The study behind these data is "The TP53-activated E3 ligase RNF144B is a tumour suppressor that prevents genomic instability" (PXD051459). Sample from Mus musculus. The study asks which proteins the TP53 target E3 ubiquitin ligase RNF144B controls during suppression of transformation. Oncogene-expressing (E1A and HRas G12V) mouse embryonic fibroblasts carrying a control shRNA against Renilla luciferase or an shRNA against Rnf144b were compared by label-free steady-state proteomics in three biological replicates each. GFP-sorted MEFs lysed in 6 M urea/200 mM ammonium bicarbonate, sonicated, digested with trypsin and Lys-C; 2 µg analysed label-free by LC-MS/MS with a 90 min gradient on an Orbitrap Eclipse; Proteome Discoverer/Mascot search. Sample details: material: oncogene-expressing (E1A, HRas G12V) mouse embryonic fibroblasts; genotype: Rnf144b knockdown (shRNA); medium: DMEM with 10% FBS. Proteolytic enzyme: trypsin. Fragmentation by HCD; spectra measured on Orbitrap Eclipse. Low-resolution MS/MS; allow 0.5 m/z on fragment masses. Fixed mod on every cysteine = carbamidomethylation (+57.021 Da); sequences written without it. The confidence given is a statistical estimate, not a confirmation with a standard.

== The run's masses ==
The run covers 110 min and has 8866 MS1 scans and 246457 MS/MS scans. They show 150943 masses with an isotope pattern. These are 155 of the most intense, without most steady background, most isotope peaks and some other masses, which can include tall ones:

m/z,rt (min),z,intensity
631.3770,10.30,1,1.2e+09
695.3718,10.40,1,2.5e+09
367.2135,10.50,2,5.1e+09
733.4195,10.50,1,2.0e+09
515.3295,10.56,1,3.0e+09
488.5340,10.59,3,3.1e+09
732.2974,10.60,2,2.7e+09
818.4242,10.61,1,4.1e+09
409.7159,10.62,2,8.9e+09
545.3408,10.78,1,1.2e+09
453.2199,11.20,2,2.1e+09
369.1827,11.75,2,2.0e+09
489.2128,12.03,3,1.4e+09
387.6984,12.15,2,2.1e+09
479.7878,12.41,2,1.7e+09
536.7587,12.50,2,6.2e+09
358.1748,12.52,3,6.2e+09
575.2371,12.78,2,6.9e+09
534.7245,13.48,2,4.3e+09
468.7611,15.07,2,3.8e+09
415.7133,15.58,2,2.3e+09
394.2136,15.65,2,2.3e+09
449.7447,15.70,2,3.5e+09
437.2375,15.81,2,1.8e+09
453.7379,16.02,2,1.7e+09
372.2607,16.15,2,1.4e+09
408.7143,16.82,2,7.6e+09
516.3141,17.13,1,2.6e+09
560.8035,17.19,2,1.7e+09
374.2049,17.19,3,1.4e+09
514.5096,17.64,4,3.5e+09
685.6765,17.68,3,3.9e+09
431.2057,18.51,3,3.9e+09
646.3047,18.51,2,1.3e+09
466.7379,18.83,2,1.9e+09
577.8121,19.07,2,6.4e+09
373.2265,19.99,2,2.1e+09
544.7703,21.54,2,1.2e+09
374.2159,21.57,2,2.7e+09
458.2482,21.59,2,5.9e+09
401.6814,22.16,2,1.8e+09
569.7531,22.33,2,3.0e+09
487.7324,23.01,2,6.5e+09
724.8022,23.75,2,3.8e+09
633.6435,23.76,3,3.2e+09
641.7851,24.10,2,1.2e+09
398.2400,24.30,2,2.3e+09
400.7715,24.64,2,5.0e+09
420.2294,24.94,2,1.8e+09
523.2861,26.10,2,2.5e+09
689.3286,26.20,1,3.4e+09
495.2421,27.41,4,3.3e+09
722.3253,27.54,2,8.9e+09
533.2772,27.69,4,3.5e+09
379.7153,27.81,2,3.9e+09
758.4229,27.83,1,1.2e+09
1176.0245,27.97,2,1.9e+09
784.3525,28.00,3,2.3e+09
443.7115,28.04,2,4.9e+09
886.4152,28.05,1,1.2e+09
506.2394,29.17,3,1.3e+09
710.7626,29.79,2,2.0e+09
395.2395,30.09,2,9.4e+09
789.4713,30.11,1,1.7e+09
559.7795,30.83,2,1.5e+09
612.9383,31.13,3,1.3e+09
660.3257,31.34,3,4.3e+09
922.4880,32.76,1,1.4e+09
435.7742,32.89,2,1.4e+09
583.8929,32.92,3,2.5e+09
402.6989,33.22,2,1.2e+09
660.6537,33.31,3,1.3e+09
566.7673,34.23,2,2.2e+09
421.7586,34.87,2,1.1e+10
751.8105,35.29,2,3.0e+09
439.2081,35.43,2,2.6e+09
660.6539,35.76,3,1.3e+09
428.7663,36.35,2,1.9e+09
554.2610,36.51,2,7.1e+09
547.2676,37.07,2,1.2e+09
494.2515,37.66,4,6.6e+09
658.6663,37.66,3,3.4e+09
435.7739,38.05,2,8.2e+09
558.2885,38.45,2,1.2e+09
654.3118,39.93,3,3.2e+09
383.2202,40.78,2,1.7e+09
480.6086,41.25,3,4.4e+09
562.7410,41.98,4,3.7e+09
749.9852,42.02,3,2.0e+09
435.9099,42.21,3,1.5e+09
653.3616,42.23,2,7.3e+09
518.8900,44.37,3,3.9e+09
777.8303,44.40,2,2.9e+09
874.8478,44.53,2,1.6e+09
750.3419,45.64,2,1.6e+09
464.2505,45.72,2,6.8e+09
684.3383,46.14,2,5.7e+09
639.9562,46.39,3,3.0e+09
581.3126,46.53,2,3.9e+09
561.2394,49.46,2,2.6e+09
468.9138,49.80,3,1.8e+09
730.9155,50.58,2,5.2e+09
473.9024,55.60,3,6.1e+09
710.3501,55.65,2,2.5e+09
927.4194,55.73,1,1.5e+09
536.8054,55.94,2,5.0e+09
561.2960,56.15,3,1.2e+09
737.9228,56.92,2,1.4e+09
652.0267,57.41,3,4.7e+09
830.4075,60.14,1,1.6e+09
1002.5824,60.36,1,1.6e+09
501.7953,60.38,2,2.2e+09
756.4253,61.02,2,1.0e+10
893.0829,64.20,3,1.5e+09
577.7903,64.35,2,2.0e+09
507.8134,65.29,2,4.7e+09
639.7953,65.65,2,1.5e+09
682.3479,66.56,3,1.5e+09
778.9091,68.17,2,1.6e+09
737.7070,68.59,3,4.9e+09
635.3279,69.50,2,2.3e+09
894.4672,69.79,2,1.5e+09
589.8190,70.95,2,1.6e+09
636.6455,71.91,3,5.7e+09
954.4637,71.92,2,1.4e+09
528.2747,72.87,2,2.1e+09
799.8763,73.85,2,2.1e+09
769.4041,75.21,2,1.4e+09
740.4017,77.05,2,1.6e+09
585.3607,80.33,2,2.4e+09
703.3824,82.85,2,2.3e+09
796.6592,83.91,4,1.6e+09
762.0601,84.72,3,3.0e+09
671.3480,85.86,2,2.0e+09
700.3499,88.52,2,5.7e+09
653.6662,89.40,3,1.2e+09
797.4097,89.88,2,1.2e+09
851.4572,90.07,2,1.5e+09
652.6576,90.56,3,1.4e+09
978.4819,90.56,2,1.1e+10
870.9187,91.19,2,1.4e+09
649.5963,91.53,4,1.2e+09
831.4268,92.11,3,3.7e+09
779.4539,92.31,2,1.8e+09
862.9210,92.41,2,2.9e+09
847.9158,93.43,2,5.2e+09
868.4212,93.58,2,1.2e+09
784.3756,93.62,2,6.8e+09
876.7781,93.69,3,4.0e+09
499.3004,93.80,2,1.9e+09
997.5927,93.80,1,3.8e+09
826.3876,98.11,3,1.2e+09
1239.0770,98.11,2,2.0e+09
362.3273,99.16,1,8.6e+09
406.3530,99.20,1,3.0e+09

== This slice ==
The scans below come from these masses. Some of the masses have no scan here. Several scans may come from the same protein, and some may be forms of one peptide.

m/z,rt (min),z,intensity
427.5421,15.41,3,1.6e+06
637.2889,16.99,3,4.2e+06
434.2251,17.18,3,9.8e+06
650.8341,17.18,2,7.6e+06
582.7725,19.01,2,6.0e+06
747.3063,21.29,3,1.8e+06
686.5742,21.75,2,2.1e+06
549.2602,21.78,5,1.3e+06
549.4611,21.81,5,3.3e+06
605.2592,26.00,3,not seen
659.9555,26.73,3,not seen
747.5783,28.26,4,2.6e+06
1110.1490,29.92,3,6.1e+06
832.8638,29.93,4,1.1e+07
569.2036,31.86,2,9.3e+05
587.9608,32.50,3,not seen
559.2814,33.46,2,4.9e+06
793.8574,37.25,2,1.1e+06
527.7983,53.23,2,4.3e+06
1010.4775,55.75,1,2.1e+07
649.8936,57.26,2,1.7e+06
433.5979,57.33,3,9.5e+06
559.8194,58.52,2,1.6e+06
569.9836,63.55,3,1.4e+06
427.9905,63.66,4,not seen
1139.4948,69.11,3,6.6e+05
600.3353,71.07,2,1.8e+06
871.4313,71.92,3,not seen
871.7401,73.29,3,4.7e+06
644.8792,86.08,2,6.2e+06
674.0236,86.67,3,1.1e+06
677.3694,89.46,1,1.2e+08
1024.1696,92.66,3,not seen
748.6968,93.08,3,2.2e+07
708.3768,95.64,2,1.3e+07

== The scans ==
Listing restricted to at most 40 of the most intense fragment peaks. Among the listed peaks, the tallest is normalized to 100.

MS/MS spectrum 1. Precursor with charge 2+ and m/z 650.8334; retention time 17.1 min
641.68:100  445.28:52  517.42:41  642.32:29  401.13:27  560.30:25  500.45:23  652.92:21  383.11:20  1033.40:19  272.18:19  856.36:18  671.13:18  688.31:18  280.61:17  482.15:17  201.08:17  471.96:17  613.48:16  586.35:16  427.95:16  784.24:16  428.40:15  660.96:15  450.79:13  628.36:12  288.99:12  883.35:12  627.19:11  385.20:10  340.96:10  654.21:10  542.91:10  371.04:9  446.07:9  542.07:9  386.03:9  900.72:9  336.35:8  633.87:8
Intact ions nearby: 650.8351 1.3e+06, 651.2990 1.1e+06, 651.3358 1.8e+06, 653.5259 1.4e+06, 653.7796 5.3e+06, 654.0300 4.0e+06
Assignments:
445.28,y3
560.30,y4
688.31,y5
450.79,y7++
586.35,y10++
201.08,b2
272.18,b3
401.13,b4
856.36,b8
336.35,y5-NH3++
383.11,b4-H2O
482.15,b5-H2O
641.68,precursor-H2O++
Candidate sequences:
  EAAEVLQN[Deamidated]NRR 0.95
Protein: NEDD8-conjugating enzyme Ubc12 (Ube2m, P61082)

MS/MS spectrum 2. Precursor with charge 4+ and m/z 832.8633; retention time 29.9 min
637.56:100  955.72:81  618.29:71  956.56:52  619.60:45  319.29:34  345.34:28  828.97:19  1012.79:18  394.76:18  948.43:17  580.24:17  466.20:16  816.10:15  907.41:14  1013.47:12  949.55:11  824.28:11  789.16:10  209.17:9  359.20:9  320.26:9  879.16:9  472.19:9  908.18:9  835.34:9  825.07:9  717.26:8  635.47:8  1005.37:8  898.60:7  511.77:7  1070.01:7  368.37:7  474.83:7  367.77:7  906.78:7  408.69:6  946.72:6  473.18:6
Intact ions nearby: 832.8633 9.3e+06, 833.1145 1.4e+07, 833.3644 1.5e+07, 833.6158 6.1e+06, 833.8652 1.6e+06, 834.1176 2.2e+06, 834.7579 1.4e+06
Assignments:
618.29,y6
394.76,y8++
635.47,y13++
835.34,y17++
906.78,y19++
955.72,y20++
637.56,y20+++
1012.79,y21++
1070.01,y22++
209.17,b2
466.20,b4
580.24,b5
367.77,b7++
948.43,b9
474.83,b9++
1005.37,b10
319.29,y3 or b6++
717.26,y7 or b7-NH3
949.55,b9 iso1
Candidate sequences:
  HAEQNGPVDGQGDNPGSQAAEHGADTAVPSDGDK 0.99
Protein: Heat shock 70 kDa protein 4 (Hspa4, Q61316)

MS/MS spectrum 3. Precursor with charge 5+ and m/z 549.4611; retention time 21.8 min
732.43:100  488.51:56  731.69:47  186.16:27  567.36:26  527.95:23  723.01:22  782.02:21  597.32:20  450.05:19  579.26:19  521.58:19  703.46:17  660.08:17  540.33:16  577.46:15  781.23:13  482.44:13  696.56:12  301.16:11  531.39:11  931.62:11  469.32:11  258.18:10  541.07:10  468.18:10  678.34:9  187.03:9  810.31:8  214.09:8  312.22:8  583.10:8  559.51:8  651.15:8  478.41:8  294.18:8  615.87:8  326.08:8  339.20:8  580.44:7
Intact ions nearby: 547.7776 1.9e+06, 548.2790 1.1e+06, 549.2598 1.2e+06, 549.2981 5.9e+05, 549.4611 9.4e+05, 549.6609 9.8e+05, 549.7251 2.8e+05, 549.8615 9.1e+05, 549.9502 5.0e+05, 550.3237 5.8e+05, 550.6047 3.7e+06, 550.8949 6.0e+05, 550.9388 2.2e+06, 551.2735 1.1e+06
Assignments:
478.41,y4
567.36,y10++
703.46,y13++
731.69,y14++
488.51,y14+++
781.23,y15++
521.58,y15+++
559.51,y16+++
583.10,y17+++
931.62,y18++
468.18,b4
597.32,b5
810.31,b7
186.16,y2-H2O
723.01,y14-H2O++
579.26,b5-H2O
678.34,b6-H2O
312.22,a3
580.44,b5-H2O iso1
Candidate sequences:
  EPIQEVNADANVGSGKPGEENEHHGK as its M+1 isotope 0.99
Protein: Cytoskeleton-associated protein 2 (Ckap2, Q3V1H1)

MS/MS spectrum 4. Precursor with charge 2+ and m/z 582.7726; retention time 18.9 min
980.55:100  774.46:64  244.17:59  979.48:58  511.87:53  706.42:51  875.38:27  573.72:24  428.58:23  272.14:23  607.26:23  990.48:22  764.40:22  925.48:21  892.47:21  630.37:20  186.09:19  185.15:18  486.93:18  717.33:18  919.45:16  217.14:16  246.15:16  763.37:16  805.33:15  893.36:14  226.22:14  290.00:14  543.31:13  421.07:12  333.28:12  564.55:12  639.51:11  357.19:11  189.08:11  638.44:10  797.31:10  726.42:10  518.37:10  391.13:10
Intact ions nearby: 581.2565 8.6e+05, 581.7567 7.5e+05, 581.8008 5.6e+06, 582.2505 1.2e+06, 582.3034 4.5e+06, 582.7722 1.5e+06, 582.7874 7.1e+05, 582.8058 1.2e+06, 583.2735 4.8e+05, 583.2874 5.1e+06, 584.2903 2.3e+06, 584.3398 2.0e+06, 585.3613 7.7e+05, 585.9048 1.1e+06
Assignments:
244.17,y2
357.19,y3
543.31,y5
630.37,y6
717.33,y7
774.46,y8
875.38,y9
990.48,y10
290.00,b3
391.13,b4
226.22,y2-H2O
272.14,b3-H2O
573.72,precursor-H2O++
Candidate sequences:
  SSDTGSSN[Deamidated]ALPK 0.98
Protein: Swi5-dependent recombination DNA repair protein 1 homolog (Sfr1, Q8BP27)

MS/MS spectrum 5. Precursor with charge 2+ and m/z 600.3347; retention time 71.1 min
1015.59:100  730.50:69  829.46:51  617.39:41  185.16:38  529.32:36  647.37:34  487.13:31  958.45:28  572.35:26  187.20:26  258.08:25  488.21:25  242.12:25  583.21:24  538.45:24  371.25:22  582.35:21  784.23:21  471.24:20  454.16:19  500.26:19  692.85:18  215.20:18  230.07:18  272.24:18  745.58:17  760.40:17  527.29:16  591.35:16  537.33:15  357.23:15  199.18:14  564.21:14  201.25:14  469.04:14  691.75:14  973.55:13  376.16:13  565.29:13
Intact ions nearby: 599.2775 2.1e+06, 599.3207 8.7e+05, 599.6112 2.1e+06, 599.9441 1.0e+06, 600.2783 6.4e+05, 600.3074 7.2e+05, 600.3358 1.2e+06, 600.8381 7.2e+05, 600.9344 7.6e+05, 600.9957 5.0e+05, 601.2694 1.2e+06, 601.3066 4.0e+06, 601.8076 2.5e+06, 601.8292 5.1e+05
Assignments:
617.39,y5
730.50,y6
829.46,y7
958.45,y8
1015.59,y9
185.16,b2
242.12,b3
371.25,b4
583.21,b6
591.35,precursor-H2O++
Candidate sequences:
  ALGEVIEAELR 0.99
Protein: Phenylalanine--tRNA ligase alpha subunit (Farsa, Q8C0C7)

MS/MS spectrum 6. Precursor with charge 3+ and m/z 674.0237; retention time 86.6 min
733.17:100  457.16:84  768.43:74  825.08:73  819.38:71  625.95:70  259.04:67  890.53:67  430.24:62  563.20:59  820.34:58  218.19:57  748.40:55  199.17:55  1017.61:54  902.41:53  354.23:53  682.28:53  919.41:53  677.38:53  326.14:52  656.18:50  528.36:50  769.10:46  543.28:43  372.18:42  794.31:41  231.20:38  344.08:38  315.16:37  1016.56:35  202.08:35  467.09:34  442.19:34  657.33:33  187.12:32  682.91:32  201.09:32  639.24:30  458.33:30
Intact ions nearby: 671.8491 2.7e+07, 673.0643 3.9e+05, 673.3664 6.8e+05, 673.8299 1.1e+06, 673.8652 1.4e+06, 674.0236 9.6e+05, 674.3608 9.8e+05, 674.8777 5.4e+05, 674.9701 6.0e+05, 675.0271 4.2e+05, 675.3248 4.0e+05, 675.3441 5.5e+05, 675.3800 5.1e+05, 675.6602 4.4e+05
Assignments:
218.19,y2
430.24,y4
543.28,y5
794.31,y7
625.95,y11++
733.17,y13++
768.43,y14++
825.08,y15++
259.04,b2
372.18,b3
902.41,b16++
231.20,a2
344.08,a3
682.28,y12++ or b12++
Candidate sequences:
  EEILATLN[Deamidated]DLIHNIPDAK 0.70
  EEILATLNDLIHN[Deamidated]IPDAK 0.20
Protein: Cytoskeleton-associated protein 2 (Ckap2, Q3V1H1)

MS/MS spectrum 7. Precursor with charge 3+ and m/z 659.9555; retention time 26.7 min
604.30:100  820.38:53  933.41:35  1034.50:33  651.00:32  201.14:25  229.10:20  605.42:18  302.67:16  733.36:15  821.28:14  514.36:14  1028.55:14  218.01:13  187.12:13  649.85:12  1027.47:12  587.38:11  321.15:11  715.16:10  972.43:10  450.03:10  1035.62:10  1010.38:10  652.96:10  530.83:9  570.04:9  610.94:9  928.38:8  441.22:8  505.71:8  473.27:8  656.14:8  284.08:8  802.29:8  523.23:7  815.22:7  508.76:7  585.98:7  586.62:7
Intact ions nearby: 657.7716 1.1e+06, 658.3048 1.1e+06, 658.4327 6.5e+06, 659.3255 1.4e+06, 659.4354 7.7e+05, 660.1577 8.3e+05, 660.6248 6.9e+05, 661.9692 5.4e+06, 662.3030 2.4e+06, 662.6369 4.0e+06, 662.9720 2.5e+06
Assignments:
321.15,y3
604.30,y6
302.67,y6++
733.36,y7
820.38,y8
933.41,y9
1034.50,y10
229.10,b2
815.22,b7
523.23,b9++
802.29,y8-H2O
508.76,y10-H2O++
441.22,b4-NH3
514.36,b9-H2O++
201.14,a2
605.42,y6 iso1
821.28,y8 iso1
1035.62,y10 iso1
Candidate sequences:
  VENDENNETLSEPGESSK 0.99
Protein: Swi5-dependent recombination DNA repair protein 1 homolog (Sfr1, Q8BP27)

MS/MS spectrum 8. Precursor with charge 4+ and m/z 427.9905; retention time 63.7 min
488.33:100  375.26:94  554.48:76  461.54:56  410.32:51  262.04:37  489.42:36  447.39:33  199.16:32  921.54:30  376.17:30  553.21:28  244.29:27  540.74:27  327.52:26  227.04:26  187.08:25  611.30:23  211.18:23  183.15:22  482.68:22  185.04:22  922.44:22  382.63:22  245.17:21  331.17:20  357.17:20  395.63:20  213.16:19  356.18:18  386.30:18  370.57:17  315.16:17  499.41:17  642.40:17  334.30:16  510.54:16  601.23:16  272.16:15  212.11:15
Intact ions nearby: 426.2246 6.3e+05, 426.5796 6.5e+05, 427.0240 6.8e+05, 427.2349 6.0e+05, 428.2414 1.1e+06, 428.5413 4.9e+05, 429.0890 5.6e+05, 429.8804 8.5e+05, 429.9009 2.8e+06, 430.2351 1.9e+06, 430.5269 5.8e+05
Assignments:
262.04,y2
375.26,y3
488.33,y4
601.23,y5
499.41,y8++
386.30,b3
356.18,b6++
921.54,b8
461.54,b8++
554.48,b9++
611.30,b10++
357.17,y3-H2O
272.16,b2-NH3
376.17,y3 iso1
489.42,y4 iso1
922.44,b8 iso1
Candidate sequences:
  KCPHSTPLWLLLSR as its M+1 isotope 0.99
Protein: Pre-mRNA-processing factor 6 (Prpf6, Q91YR7)

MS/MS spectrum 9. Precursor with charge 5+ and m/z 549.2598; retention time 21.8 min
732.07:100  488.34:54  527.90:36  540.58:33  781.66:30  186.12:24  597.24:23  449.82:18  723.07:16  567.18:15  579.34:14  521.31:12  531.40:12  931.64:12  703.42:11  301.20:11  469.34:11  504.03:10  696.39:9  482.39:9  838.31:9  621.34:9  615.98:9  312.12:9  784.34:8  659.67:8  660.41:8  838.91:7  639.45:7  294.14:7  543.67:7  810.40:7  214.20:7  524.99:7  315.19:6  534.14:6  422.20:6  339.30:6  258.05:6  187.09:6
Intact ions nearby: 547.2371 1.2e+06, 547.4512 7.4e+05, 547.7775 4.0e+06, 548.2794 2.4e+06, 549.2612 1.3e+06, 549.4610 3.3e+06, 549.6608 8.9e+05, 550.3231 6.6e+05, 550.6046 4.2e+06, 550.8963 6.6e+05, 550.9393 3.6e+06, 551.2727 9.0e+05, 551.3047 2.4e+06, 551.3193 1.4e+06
Assignments:
567.18,y10++
469.34,y13+++
732.07,y14++
488.34,y14+++
781.66,y15++
521.31,y15+++
838.31,y16++
931.64,y18++
621.34,y18+++
597.24,b5
696.39,b6
810.40,b7
186.12,y2-H2O
723.07,y14-H2O++
579.34,b5-H2O
312.12,a3
703.42,y13++ or y6-H2O
Candidate sequences:
  EPIQEVNADANVGSGKPGEENEHHGK 0.90
Protein: Cytoskeleton-associated protein 2 (Ckap2, Q3V1H1)

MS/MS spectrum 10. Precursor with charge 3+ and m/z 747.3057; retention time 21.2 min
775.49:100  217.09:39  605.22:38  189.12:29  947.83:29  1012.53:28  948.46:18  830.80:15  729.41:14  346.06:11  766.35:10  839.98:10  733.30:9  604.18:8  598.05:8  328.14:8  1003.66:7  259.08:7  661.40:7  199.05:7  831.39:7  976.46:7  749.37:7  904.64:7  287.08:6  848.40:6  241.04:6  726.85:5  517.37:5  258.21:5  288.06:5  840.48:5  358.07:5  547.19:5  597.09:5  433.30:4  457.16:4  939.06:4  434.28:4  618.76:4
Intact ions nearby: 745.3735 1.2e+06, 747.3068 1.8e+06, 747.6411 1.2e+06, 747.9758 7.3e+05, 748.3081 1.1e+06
Assignments:
733.30,y6
848.40,y7
976.46,y8
661.40,y11++
726.85,y12++
775.49,y13++
839.98,y14++
904.64,y15++
947.83,y16++
1012.53,y17++
217.09,b2
346.06,b3
433.30,b4
258.21,y2-H2O
259.08,y2-NH3
766.35,y13-H2O++
830.80,y14-H2O++
199.05,b2-H2O
328.14,b3-H2O
189.12,a2
Candidate sequences:
  SEESEEPMETDQN[Deamidated]AKEEEK 0.95
Protein: Heat shock 70 kDa protein 4 (Hspa4, Q61316)

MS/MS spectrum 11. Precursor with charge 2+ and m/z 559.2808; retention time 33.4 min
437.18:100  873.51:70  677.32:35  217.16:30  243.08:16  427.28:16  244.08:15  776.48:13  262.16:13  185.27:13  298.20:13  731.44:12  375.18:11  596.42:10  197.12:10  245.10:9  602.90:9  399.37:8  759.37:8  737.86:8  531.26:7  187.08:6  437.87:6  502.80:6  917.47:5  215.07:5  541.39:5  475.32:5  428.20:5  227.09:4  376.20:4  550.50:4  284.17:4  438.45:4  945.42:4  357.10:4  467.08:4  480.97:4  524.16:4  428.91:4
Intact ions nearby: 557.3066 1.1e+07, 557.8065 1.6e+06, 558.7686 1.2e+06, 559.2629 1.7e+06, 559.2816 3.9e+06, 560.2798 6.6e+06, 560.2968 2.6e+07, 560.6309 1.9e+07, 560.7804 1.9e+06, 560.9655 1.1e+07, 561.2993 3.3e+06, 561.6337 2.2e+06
Assignments:
262.16,y2
475.32,y4
677.32,y6
776.48,y7
873.51,y8
437.18,y8++
502.80,y9++
759.37,y7-NH3
227.09,b2-H2O
217.16,a2
550.50,precursor-H2O++
Candidate sequences:
  LMPVSDVNDK 0.99
Protein: Amidophosphoribosyltransferase (Ppat, Q8CIH9)

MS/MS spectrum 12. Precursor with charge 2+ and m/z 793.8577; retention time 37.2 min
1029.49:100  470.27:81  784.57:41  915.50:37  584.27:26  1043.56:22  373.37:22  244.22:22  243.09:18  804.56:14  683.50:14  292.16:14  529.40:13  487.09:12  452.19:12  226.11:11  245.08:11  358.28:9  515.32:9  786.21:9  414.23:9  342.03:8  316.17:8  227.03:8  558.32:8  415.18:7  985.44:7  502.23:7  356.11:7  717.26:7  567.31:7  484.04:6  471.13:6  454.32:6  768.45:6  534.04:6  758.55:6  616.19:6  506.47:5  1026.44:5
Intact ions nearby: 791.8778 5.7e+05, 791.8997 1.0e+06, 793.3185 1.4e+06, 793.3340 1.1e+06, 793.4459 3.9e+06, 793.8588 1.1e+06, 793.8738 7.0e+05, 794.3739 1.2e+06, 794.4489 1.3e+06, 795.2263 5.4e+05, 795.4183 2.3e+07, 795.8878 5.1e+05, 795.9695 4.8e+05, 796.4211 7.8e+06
Assignments:
244.22,y2
414.23,y4
529.40,y5
717.26,y7
804.56,y8
1029.49,y10
515.32,y10++
243.09,b2
358.28,b3
487.09,b4
558.32,b5
915.50,y9-NH3
506.47,y10-H2O++
470.27,b4-NH3
226.11,b2-NH3 or y2-H2O
784.57,precursor-H2O++
471.13,b4-NH3 iso1
Candidate sequences:
  NQDEAPQSGMN[Deamidated]GLPK 0.98
Protein: Sarcoplasmic/endoplasmic reticulum calcium ATPase regulator ARLN (Arln, Q99M08)

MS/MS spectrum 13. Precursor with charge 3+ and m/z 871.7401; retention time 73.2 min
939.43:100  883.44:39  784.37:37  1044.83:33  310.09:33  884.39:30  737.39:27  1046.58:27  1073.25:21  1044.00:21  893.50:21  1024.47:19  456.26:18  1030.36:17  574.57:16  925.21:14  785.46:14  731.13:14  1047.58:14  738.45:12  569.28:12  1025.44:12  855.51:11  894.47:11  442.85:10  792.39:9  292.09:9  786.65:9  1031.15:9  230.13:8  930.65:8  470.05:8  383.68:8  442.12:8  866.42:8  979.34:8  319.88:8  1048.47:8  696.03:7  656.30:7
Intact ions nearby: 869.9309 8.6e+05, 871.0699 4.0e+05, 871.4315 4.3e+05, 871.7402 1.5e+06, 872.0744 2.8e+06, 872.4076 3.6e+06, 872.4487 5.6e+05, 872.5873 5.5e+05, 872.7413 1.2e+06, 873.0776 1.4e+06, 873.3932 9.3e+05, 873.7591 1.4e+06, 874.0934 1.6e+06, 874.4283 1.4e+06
Assignments:
310.09,y2
470.05,y3
737.39,y6
893.50,y7
1024.47,y8
979.34,y16++
456.26,b4
569.28,b5
656.30,b6
883.44,b8
442.12,b8++
1046.58,b9
574.57,b10++
731.13,b13++
939.43,b16++
1044.00,b18++
292.09,y2-H2O
319.88,b6-H2O++
855.51,a8
784.37,b7 or y13++
738.45,y6 iso1
894.47,y7 iso1
1025.44,y8 iso1
1047.58,b9 iso1
Candidate sequences:
  RIADISQVYTQNAEMRPLGCCM 0.99
Protein: Proteasome subunit alpha type-6 (Psma6, Q9QUM9)

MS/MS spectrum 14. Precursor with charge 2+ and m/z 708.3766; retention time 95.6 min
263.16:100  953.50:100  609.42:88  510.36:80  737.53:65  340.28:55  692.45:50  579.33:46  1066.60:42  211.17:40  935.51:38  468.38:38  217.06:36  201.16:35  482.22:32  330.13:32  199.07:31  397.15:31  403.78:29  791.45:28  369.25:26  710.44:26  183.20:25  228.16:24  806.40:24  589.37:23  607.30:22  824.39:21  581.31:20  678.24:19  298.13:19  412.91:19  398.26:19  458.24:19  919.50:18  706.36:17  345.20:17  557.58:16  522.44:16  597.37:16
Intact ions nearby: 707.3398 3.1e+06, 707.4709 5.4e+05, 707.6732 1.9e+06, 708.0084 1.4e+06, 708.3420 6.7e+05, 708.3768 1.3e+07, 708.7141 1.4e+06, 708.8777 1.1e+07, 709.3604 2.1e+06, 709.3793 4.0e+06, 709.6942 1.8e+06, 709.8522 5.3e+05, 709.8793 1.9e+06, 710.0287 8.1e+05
Assignments:
263.16,y2
607.30,y5
706.36,y6
201.16,b2
298.13,b3
597.37,b6
710.44,b7
589.37,y5-H2O
183.20,b2-H2O
522.44,b5-H2O
579.33,b6-H2O
692.45,b7-H2O
791.45,b8-H2O
919.50,b9-H2O
Candidate sequences:
  SIPLEGLVQSELM 0.99
Protein: Phenylalanine--tRNA ligase alpha subunit (Farsa, Q8C0C7)

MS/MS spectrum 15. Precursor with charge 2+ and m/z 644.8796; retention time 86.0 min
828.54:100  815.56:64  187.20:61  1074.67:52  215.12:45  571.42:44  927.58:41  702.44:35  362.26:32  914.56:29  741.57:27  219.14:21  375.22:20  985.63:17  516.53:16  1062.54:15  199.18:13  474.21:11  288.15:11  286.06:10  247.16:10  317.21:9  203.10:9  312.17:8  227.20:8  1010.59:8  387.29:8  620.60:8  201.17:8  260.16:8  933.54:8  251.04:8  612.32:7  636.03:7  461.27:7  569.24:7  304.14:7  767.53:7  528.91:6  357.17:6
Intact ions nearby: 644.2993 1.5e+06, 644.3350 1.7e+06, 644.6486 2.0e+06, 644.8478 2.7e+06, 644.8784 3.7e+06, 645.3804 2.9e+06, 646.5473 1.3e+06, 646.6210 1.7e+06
Assignments:
260.16,y2
375.22,y3
474.21,y4
571.42,y5
741.57,y7
828.54,y8
927.58,y9
1074.67,y10
215.12,b2
362.26,b3
461.27,b4
815.56,b8
914.56,b9
357.17,y3-H2O
528.91,y10-H2O++
187.20,a2
636.03,precursor-H2O++
Candidate sequences:
  TLFVSGLPVDIK 0.99
Protein: RNA-binding protein with multiple splicing 2 (Rbpms2, Q8VC52)

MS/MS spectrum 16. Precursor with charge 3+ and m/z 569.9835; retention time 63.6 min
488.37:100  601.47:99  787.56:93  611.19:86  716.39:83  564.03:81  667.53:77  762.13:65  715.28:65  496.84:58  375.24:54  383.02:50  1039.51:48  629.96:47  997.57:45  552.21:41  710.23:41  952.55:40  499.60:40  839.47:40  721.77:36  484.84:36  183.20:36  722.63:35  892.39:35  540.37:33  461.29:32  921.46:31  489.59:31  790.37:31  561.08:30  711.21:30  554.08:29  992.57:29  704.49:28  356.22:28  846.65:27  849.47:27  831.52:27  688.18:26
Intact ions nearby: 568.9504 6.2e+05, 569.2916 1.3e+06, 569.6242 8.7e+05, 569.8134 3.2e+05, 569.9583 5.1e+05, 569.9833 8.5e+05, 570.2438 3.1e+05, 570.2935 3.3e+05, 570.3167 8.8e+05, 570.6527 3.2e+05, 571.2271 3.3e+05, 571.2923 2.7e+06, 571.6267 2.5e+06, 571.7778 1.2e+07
Assignments:
375.24,y3
488.37,y4
601.47,y5
787.56,y6
997.57,y8
499.60,y8++
790.37,y13++
356.22,b6++
921.46,b8
461.29,b8++
554.08,b9++
611.19,b10++
667.53,b11++
564.03,precursor-H2O+++
Candidate sequences:
  KCPHSTPLWLLLSR 0.99
Protein: Pre-mRNA-processing factor 6 (Prpf6, Q91YR7)

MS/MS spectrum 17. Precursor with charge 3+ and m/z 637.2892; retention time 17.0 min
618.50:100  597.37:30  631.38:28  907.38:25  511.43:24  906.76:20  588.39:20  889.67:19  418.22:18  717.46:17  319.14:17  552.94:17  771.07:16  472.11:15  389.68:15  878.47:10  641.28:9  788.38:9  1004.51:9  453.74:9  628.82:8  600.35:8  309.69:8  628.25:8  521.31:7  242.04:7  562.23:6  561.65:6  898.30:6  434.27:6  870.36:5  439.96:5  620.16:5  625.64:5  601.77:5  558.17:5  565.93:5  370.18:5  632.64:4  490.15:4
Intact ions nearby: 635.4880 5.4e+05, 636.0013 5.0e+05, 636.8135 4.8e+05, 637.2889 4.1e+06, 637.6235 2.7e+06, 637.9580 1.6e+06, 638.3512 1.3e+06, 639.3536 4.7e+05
Assignments:
319.14,y3
434.27,y4
521.31,y5
618.50,y6
309.69,y6++
717.46,y7
788.38,y8
889.67,y9
1004.51,y10
771.07,y16++
878.47,y18++
907.38,y19++
242.04,b3
370.18,b4
641.28,b7
389.68,b8++
453.74,b10++
511.43,b11++
597.37,b13++
600.35,y6-H2O
552.94,b12-H2O++
588.39,b13-H2O++
418.22,b9++ or y13-H2O+++
631.38,precursor-H2O+++
Candidate sequences:
  PGSQAAEHGADTAVPSDGDK 0.99
Protein: Heat shock 70 kDa protein 4 (Hspa4, Q61316)

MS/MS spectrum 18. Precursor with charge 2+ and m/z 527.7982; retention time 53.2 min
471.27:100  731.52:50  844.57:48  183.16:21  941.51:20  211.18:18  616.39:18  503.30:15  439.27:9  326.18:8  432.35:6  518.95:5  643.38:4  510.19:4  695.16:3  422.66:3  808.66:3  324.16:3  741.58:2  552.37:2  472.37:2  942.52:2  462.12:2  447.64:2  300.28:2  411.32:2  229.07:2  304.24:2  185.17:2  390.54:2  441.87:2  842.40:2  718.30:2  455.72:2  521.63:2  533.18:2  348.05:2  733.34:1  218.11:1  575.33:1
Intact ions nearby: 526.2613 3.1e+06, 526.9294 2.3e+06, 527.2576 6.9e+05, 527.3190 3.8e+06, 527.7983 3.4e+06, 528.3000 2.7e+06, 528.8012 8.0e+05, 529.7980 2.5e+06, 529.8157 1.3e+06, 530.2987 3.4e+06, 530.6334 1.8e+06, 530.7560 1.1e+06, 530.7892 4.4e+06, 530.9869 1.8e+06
Assignments:
304.24,y2
432.35,y3
503.30,y4
616.39,y5
731.52,y6
844.57,y7
941.51,y8
471.27,y8++
211.18,b2
324.16,b3
439.27,b4
552.37,b5
183.16,a2
518.95,precursor-H2O++
942.52,y8 iso1
Candidate sequences:
  LPLDLAQER 0.99
Protein: Cyclin-dependent kinase inhibitor 2A (Cdkn2a, P51480)

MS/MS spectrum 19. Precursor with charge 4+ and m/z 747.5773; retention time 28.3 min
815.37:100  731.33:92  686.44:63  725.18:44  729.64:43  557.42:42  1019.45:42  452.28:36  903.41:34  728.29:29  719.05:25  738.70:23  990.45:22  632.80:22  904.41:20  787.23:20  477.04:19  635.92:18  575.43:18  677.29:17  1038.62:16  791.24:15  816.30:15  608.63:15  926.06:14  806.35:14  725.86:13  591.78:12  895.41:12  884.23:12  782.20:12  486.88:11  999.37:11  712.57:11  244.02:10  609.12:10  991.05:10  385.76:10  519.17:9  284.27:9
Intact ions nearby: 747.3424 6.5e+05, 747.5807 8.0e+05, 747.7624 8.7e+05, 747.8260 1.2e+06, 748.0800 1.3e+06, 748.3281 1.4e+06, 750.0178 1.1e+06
Assignments:
519.17,y4
677.29,y6
806.35,y7
903.41,y8
452.28,y8++
990.45,y9
731.33,y13++
1038.62,y18++
725.18,y19+++
557.42,b7
815.37,b9
999.37,b19++
728.29,b21+++
895.41,b10-NH3
686.44,b8 or b14-H2O++
816.30,b9 iso1
904.41,y8 iso1
Candidate sequences:
  RGGGGGDEEPGEYQHIQTESPESADEQK 0.90
Protein: A-kinase anchor protein 12 (Akap12, Q9WTQ5)

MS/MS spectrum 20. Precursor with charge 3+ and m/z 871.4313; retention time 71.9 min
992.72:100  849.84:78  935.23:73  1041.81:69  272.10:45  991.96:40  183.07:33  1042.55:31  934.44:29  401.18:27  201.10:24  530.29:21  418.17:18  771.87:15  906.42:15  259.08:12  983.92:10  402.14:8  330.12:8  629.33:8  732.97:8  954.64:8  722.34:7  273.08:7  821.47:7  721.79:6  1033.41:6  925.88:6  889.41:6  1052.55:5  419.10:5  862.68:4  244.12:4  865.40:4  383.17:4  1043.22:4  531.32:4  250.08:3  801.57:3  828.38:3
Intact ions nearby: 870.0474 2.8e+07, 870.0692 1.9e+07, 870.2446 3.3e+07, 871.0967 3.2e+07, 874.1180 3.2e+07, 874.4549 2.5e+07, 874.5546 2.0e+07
Assignments:
401.18,y3
201.10,y3++
530.29,y4
862.68,y15++
992.72,y17++
629.33,b6
889.41,b8
1041.81,b19++
383.17,y3-H2O
983.92,y17-NH3++ or y17-H2O++
865.40,precursor-H2O+++
402.14,y3 iso1
531.32,y4 iso1
Candidate sequences:
  VMTAILMENTPGSENHEDIELLR 0.60
  another sequence or form 0.40
Protein: TOM1-like protein 1 (Tom1l1, Q923U0), if the peptide is right

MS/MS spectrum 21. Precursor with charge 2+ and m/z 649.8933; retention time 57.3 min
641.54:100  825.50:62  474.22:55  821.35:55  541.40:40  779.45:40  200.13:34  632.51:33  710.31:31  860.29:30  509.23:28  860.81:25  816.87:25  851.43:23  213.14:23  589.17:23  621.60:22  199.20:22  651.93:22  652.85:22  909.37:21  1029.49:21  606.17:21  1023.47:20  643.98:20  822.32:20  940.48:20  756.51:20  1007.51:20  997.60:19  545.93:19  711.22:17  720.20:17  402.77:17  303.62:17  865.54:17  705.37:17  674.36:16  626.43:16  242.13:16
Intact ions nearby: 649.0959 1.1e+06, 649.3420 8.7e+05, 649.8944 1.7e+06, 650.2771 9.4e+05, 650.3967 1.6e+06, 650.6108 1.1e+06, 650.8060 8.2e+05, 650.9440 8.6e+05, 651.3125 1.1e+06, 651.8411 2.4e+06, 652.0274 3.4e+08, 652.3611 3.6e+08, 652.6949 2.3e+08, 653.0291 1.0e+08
Assignments:
474.22,y4
589.17,y5
1029.49,y9
710.31,b6
825.50,b7
1007.51,b9-H2O
242.13,a2
711.22,b6 iso1
Candidate sequences:
  RIVLIDDSIVR 0.90
Protein: Amidophosphoribosyltransferase (Ppat, Q8CIH9)

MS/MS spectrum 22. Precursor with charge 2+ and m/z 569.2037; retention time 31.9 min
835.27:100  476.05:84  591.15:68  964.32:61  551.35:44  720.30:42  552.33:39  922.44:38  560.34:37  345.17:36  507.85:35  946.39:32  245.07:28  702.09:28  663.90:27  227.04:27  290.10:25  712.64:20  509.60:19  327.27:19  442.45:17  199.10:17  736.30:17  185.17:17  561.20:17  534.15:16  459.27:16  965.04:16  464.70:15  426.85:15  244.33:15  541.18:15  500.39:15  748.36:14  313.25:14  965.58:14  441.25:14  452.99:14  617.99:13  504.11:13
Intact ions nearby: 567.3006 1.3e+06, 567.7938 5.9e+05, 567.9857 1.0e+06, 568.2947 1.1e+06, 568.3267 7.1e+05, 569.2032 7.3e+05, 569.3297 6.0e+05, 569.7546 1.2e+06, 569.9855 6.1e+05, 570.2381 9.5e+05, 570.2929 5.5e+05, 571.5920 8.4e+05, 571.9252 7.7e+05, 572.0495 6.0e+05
Assignments:
290.10,y2
476.05,y4
591.15,y5
720.30,y6
835.27,y7
964.32,y8
560.34,precursor-H2O++
Candidate sequences:
  [Acetyl]-MEDEDGEDR 0.99
Protein: Lysosomal dipeptide transporter MFSD1 (Mfsd1, Q9DC37)

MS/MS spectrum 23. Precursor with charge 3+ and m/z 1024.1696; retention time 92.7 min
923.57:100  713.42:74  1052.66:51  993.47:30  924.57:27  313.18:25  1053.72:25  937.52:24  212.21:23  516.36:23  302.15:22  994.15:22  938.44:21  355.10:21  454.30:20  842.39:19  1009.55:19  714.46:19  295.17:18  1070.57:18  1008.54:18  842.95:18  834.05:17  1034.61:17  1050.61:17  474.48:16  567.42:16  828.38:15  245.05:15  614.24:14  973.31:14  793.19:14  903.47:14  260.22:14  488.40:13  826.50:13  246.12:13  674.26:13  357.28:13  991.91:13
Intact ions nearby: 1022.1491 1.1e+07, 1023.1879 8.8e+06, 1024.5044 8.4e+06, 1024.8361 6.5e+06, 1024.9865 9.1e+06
Assignments:
260.22,y2
488.40,y4
713.42,y6
357.28,y6++
826.50,y7
923.57,y8
1052.66,y9
245.05,b2
302.15,b3
516.36,b5
1034.61,y9-H2O
614.24,b6-NH3
828.38,b9-H2O
1070.57,b11-H2O
714.46,y6 iso1
924.57,y8 iso1
1053.72,y9 iso1
Candidate sequences:
  DEGLTN[Deamidated]GGTLEPAMPNTYGVEPLPQEVLK 0.85
  another sequence or form 0.15
Protein: DNA replication licensing factor MCM2 (Mcm2, P97310)

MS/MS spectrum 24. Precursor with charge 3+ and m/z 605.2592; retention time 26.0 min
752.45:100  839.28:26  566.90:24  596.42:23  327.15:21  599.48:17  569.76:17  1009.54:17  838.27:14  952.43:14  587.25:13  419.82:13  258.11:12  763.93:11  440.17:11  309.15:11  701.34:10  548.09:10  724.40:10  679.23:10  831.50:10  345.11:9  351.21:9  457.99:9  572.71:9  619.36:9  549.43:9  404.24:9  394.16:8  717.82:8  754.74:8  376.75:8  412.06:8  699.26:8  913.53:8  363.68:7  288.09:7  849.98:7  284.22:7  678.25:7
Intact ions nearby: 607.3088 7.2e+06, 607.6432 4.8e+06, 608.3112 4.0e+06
Assignments:
404.24,y3
701.34,y6
351.21,y6++
838.27,y7
419.82,y7++
569.76,y9++
619.36,y10++
699.26,y11++
763.93,y12++
849.98,y14++
288.09,b3
839.28,b7
587.25,y5-NH3
548.09,y13+++ or b9-H2O++
599.48,precursor-H2O+++
Candidate sequences:
  N[Deamidated]GDECVYHHPISPCK 0.98
Protein: Zinc finger CCCH domain-containing protein 14 (Zc3h14, Q8BJ05)

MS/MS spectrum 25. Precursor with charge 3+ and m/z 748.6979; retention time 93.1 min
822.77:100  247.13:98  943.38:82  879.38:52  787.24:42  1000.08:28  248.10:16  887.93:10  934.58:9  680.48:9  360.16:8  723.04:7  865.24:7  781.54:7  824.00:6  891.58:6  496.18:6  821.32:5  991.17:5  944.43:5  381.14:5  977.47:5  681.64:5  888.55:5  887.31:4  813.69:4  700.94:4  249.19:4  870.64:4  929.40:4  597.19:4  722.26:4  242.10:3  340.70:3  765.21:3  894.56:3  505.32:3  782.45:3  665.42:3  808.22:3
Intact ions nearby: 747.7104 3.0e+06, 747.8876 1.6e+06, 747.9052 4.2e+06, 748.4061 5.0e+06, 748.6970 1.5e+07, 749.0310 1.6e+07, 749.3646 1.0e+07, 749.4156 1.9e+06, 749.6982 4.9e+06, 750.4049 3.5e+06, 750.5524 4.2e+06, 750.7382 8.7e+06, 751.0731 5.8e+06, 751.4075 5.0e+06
Assignments:
247.13,y2
360.16,y3
381.14,b3
496.18,b4
597.19,b5
722.26,b12++
787.24,b13++
822.77,b14++
879.38,b15++
943.38,b16++
Candidate sequences:
  DQHDTFFLRDPAEALQLPM 0.99
Protein: Phenylalanine--tRNA ligase alpha subunit (Farsa, Q8C0C7)

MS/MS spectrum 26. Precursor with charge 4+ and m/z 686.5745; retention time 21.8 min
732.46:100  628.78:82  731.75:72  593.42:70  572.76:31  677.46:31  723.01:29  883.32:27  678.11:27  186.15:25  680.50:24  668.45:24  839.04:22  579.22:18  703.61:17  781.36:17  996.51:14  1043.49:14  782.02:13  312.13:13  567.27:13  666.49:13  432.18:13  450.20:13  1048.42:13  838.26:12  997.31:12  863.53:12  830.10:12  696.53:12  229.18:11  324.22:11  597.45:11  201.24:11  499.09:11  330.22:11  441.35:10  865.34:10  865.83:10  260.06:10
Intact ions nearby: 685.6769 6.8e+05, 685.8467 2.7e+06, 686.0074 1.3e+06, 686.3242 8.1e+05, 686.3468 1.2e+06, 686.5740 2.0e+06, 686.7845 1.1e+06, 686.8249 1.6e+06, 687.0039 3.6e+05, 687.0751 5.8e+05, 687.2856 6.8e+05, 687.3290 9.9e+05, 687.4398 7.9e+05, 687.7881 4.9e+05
Assignments:
567.27,y10++
703.61,y13++
731.75,y14++
781.36,y15++
838.26,y16++
597.45,b5
696.53,b6
996.51,b9
186.15,y2-H2O
324.22,y3-NH3
723.01,y14-H2O++
450.20,b4-H2O
579.22,b5-H2O
312.13,a3
Candidate sequences:
  EPIQEVNADANVGSGKPGEENEHHGK as its M+1 isotope 0.90
Protein: Cytoskeleton-associated protein 2 (Ckap2, Q3V1H1)

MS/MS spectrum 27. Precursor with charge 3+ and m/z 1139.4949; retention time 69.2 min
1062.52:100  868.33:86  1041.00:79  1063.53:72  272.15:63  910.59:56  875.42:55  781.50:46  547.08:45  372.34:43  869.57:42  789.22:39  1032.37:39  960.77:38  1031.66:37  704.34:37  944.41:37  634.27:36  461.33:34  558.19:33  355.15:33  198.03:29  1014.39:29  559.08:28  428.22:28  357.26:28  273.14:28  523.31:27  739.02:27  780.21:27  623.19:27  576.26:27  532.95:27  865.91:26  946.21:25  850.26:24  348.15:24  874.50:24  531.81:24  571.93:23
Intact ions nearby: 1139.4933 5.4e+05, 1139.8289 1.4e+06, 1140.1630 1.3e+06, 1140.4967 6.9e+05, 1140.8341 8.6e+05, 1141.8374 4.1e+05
Assignments:
272.15,y2
547.08,y5
634.27,y6
781.50,y7
868.33,y8
1062.52,y10
531.81,y10++
874.50,y17++
960.77,y19++
1014.39,y29+++
576.26,b6
850.26,y8-H2O
198.03,b3-H2O
348.15,a4
1063.53,y10 iso1
Candidate sequences:
  SAGCSLCSAGWSLCTAGNVAQTDGHSFSSSTPR 0.90
Protein: Cyclin-dependent kinase inhibitor 2A (Cdkn2a, P51480)

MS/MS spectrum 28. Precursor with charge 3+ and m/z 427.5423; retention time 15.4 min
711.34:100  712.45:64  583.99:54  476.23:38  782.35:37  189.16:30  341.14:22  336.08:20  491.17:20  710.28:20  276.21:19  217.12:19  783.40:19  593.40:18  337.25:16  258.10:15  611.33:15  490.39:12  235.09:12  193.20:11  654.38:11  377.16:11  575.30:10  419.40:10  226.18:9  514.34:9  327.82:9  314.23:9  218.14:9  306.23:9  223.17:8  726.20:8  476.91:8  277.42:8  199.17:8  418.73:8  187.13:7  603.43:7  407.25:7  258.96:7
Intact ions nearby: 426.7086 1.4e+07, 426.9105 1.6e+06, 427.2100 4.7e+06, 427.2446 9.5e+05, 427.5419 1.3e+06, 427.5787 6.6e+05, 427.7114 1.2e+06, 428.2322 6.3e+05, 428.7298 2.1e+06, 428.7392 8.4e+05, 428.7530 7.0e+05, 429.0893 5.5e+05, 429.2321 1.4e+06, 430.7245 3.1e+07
Assignments:
276.21,y2
377.16,y3
514.34,y4
611.33,y5
306.23,y5++
726.20,y6
476.23,y8++
217.12,b2
418.73,y7-H2O++
189.16,a2 or y3++
258.10,y2-H2O or y4++
Candidate sequences:
  SELPQDPHTEK 0.99
Protein: Serine/threonine-protein phosphatase 2A 56 kDa regulatory subunit gamma isoform (Ppp2r5c, Q60996)

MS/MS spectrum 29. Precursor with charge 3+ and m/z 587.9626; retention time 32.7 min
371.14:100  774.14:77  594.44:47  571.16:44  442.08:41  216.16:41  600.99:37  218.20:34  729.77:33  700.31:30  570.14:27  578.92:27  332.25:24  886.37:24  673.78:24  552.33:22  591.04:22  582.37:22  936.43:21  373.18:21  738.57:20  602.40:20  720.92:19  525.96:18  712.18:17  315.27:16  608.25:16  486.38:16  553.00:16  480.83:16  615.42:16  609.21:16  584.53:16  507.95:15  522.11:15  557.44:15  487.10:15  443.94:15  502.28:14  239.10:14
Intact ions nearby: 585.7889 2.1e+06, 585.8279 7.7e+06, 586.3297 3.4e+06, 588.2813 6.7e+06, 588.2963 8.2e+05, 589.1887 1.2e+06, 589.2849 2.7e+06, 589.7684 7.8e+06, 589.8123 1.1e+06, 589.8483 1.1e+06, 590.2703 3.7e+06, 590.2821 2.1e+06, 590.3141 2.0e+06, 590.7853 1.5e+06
Assignments:
373.18,y3
315.27,y5++
700.31,y6
886.37,y8
443.94,y8++
608.25,y11++
673.78,y12++
738.57,y13++
774.14,y14++
216.16,b2
Candidate sequences:
  SQAEMTDLSVAQKPEK 0.99
Protein: a variant or close relative of Zinc finger CCCH domain-containing protein 14 (Zc3h14, Q8BJ05)

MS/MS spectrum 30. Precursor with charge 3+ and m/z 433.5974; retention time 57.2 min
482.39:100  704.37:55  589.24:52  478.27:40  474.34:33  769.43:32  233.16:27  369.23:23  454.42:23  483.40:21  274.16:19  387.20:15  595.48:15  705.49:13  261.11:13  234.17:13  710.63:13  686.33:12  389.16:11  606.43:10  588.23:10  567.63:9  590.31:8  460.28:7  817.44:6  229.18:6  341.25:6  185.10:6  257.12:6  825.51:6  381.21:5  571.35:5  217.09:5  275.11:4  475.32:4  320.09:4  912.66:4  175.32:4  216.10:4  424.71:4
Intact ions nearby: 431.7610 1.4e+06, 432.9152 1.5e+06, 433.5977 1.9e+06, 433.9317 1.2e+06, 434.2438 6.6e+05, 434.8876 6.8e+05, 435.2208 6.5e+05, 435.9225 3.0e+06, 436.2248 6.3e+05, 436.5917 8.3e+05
The same neutral mass as scan 21, at another charge and at about the same time. Recurring here: scan 21's b7, y4 and y5.
Assignments:
274.16,y2
387.20,y3
474.34,y4
589.24,y5
704.37,y6
817.44,y7
369.23,b3
482.39,b4
595.48,b5
825.51,b7
257.12,y2-NH3
571.35,y5-H2O
686.33,y6-H2O
341.25,a3
454.42,a4
475.32,y4 iso1
483.40,b4 iso1
590.31,y5 iso1
705.49,y6 iso1
Candidate sequences:
  RIVLIDDSIVR 0.99
Protein: Amidophosphoribosyltransferase (Ppat, Q8CIH9)

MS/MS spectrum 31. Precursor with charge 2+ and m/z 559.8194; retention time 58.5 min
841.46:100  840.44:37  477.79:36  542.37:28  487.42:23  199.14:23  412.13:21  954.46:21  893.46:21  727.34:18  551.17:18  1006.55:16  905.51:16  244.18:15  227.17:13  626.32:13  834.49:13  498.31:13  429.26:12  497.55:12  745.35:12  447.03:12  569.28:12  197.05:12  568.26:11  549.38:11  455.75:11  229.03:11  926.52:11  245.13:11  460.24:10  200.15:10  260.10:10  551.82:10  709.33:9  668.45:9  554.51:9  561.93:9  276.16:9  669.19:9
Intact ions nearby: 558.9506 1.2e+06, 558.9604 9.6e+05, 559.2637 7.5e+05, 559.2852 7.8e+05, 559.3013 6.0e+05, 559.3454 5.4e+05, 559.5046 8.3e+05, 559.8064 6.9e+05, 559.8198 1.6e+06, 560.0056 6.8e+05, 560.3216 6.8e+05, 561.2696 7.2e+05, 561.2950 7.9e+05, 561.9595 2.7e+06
Assignments: nothing assigned
Candidate sequences: unassigned

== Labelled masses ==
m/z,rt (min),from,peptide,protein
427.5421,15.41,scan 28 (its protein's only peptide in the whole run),SELPQDPHTEK,Ppp2r5c (rests on one peptide)
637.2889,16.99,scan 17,PGSQAAEHGADTAVPSDGDK,Hspa4
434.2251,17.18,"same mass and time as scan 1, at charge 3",EAAEVLQN[Deamidated]NRR,Ube2m
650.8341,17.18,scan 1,EAAEVLQN[Deamidated]NRR,Ube2m
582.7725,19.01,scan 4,SSDTGSSN[Deamidated]ALPK,Sfr1
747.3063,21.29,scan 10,SEESEEPMETDQN[Deamidated]AKEEEK,Hspa4
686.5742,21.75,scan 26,EPIQEVNADANVGSGKPGEENEHHGK as its M+1 isotope,Ckap2
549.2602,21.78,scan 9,EPIQEVNADANVGSGKPGEENEHHGK,Ckap2
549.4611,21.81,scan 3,EPIQEVNADANVGSGKPGEENEHHGK as its M+1 isotope,Ckap2
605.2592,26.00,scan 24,N[Deamidated]GDECVYHHPISPCK,Zc3h14
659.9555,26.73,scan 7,VENDENNETLSEPGESSK,Sfr1
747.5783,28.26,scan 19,RGGGGGDEEPGEYQHIQTESPESADEQK,Akap12
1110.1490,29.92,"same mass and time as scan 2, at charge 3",HAEQNGPVDGQGDNPGSQAAEHGADTAVPSDGDK,Hspa4
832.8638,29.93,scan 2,HAEQNGPVDGQGDNPGSQAAEHGADTAVPSDGDK,Hspa4
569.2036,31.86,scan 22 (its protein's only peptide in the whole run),[Acetyl]-MEDEDGEDR,Mfsd1 (rests on one peptide)
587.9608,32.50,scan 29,SQAEMTDLSVAQKPEK,a variant or close relative of Zc3h14
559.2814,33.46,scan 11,LMPVSDVNDK,Ppat
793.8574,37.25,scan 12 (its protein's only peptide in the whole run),NQDEAPQSGMN[Deamidated]GLPK,Arln (rests on one peptide)
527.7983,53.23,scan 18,LPLDLAQER,Cdkn2a
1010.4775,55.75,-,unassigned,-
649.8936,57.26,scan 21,RIVLIDDSIVR,Ppat
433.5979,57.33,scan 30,RIVLIDDSIVR,Ppat
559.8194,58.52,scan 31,unassigned,-
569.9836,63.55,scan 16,KCPHSTPLWLLLSR,Prpf6
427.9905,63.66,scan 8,KCPHSTPLWLLLSR as its M+1 isotope,Prpf6
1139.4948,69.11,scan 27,SAGCSLCSAGWSLCTAGNVAQTDGHSFSSSTPR,Cdkn2a
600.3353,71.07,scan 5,ALGEVIEAELR,Farsa
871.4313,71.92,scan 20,VMTAILMENTPGSENHEDIELLR (uncertain),"Tom1l1, if the peptide is right"
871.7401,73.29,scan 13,RIADISQVYTQNAEMRPLGCCM,Psma6
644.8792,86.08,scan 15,TLFVSGLPVDIK,Rbpms2
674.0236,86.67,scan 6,EEILATLN[Deamidated]DLIHNIPDAK (site uncertain),Ckap2
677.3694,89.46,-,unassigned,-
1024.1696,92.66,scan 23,DEGLTN[Deamidated]GGTLEPAMPNTYGVEPLPQEVLK,Mcm2
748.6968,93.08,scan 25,DQHDTFFLRDPAEALQLPM,Farsa
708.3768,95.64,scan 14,SIPLEGLVQSELM,Farsa

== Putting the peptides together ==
- Scans 2, 10 and 17: 3 peptides of Heat shock 70 kDa protein 4 (Hspa4, Q61316). These scans cover residues 503-521 and 800-833 of its 841 residues.
- Scans 3, 6, 9 and 26: 2 peptides of Cytoskeleton-associated protein 2 (Ckap2, Q3V1H1). These scans cover residues 430-447 and 517-542 of its 664 residues.
- Scans 4 and 7: 2 peptides of Swi5-dependent recombination DNA repair protein 1 homolog (Sfr1, Q8BP27). These scans cover residues 153-170 and 203-214 of its 319 residues.
- Scans 5, 14 and 25: 3 peptides of Phenylalanine--tRNA ligase alpha subunit (Farsa, Q8C0C7). These scans cover residues 46-56, 83-95 and 272-290 of its 508 residues.
- Scans 11, 21 and 30: 2 peptides of Amidophosphoribosyltransferase (Ppat, Q8CIH9). These scans cover residues 211-220 and 384-394 of its 517 residues.
- Scans 18 and 27: 2 peptides of Cyclin-dependent kinase inhibitor 2A (Cdkn2a, P51480). These scans cover residues 105-113 and 124-156 of its 168 residues.
- Scans 24 and 29: 2 peptides of Zinc finger CCCH domain-containing protein 14 (Zc3h14, Q8BJ05) or of its close relatives.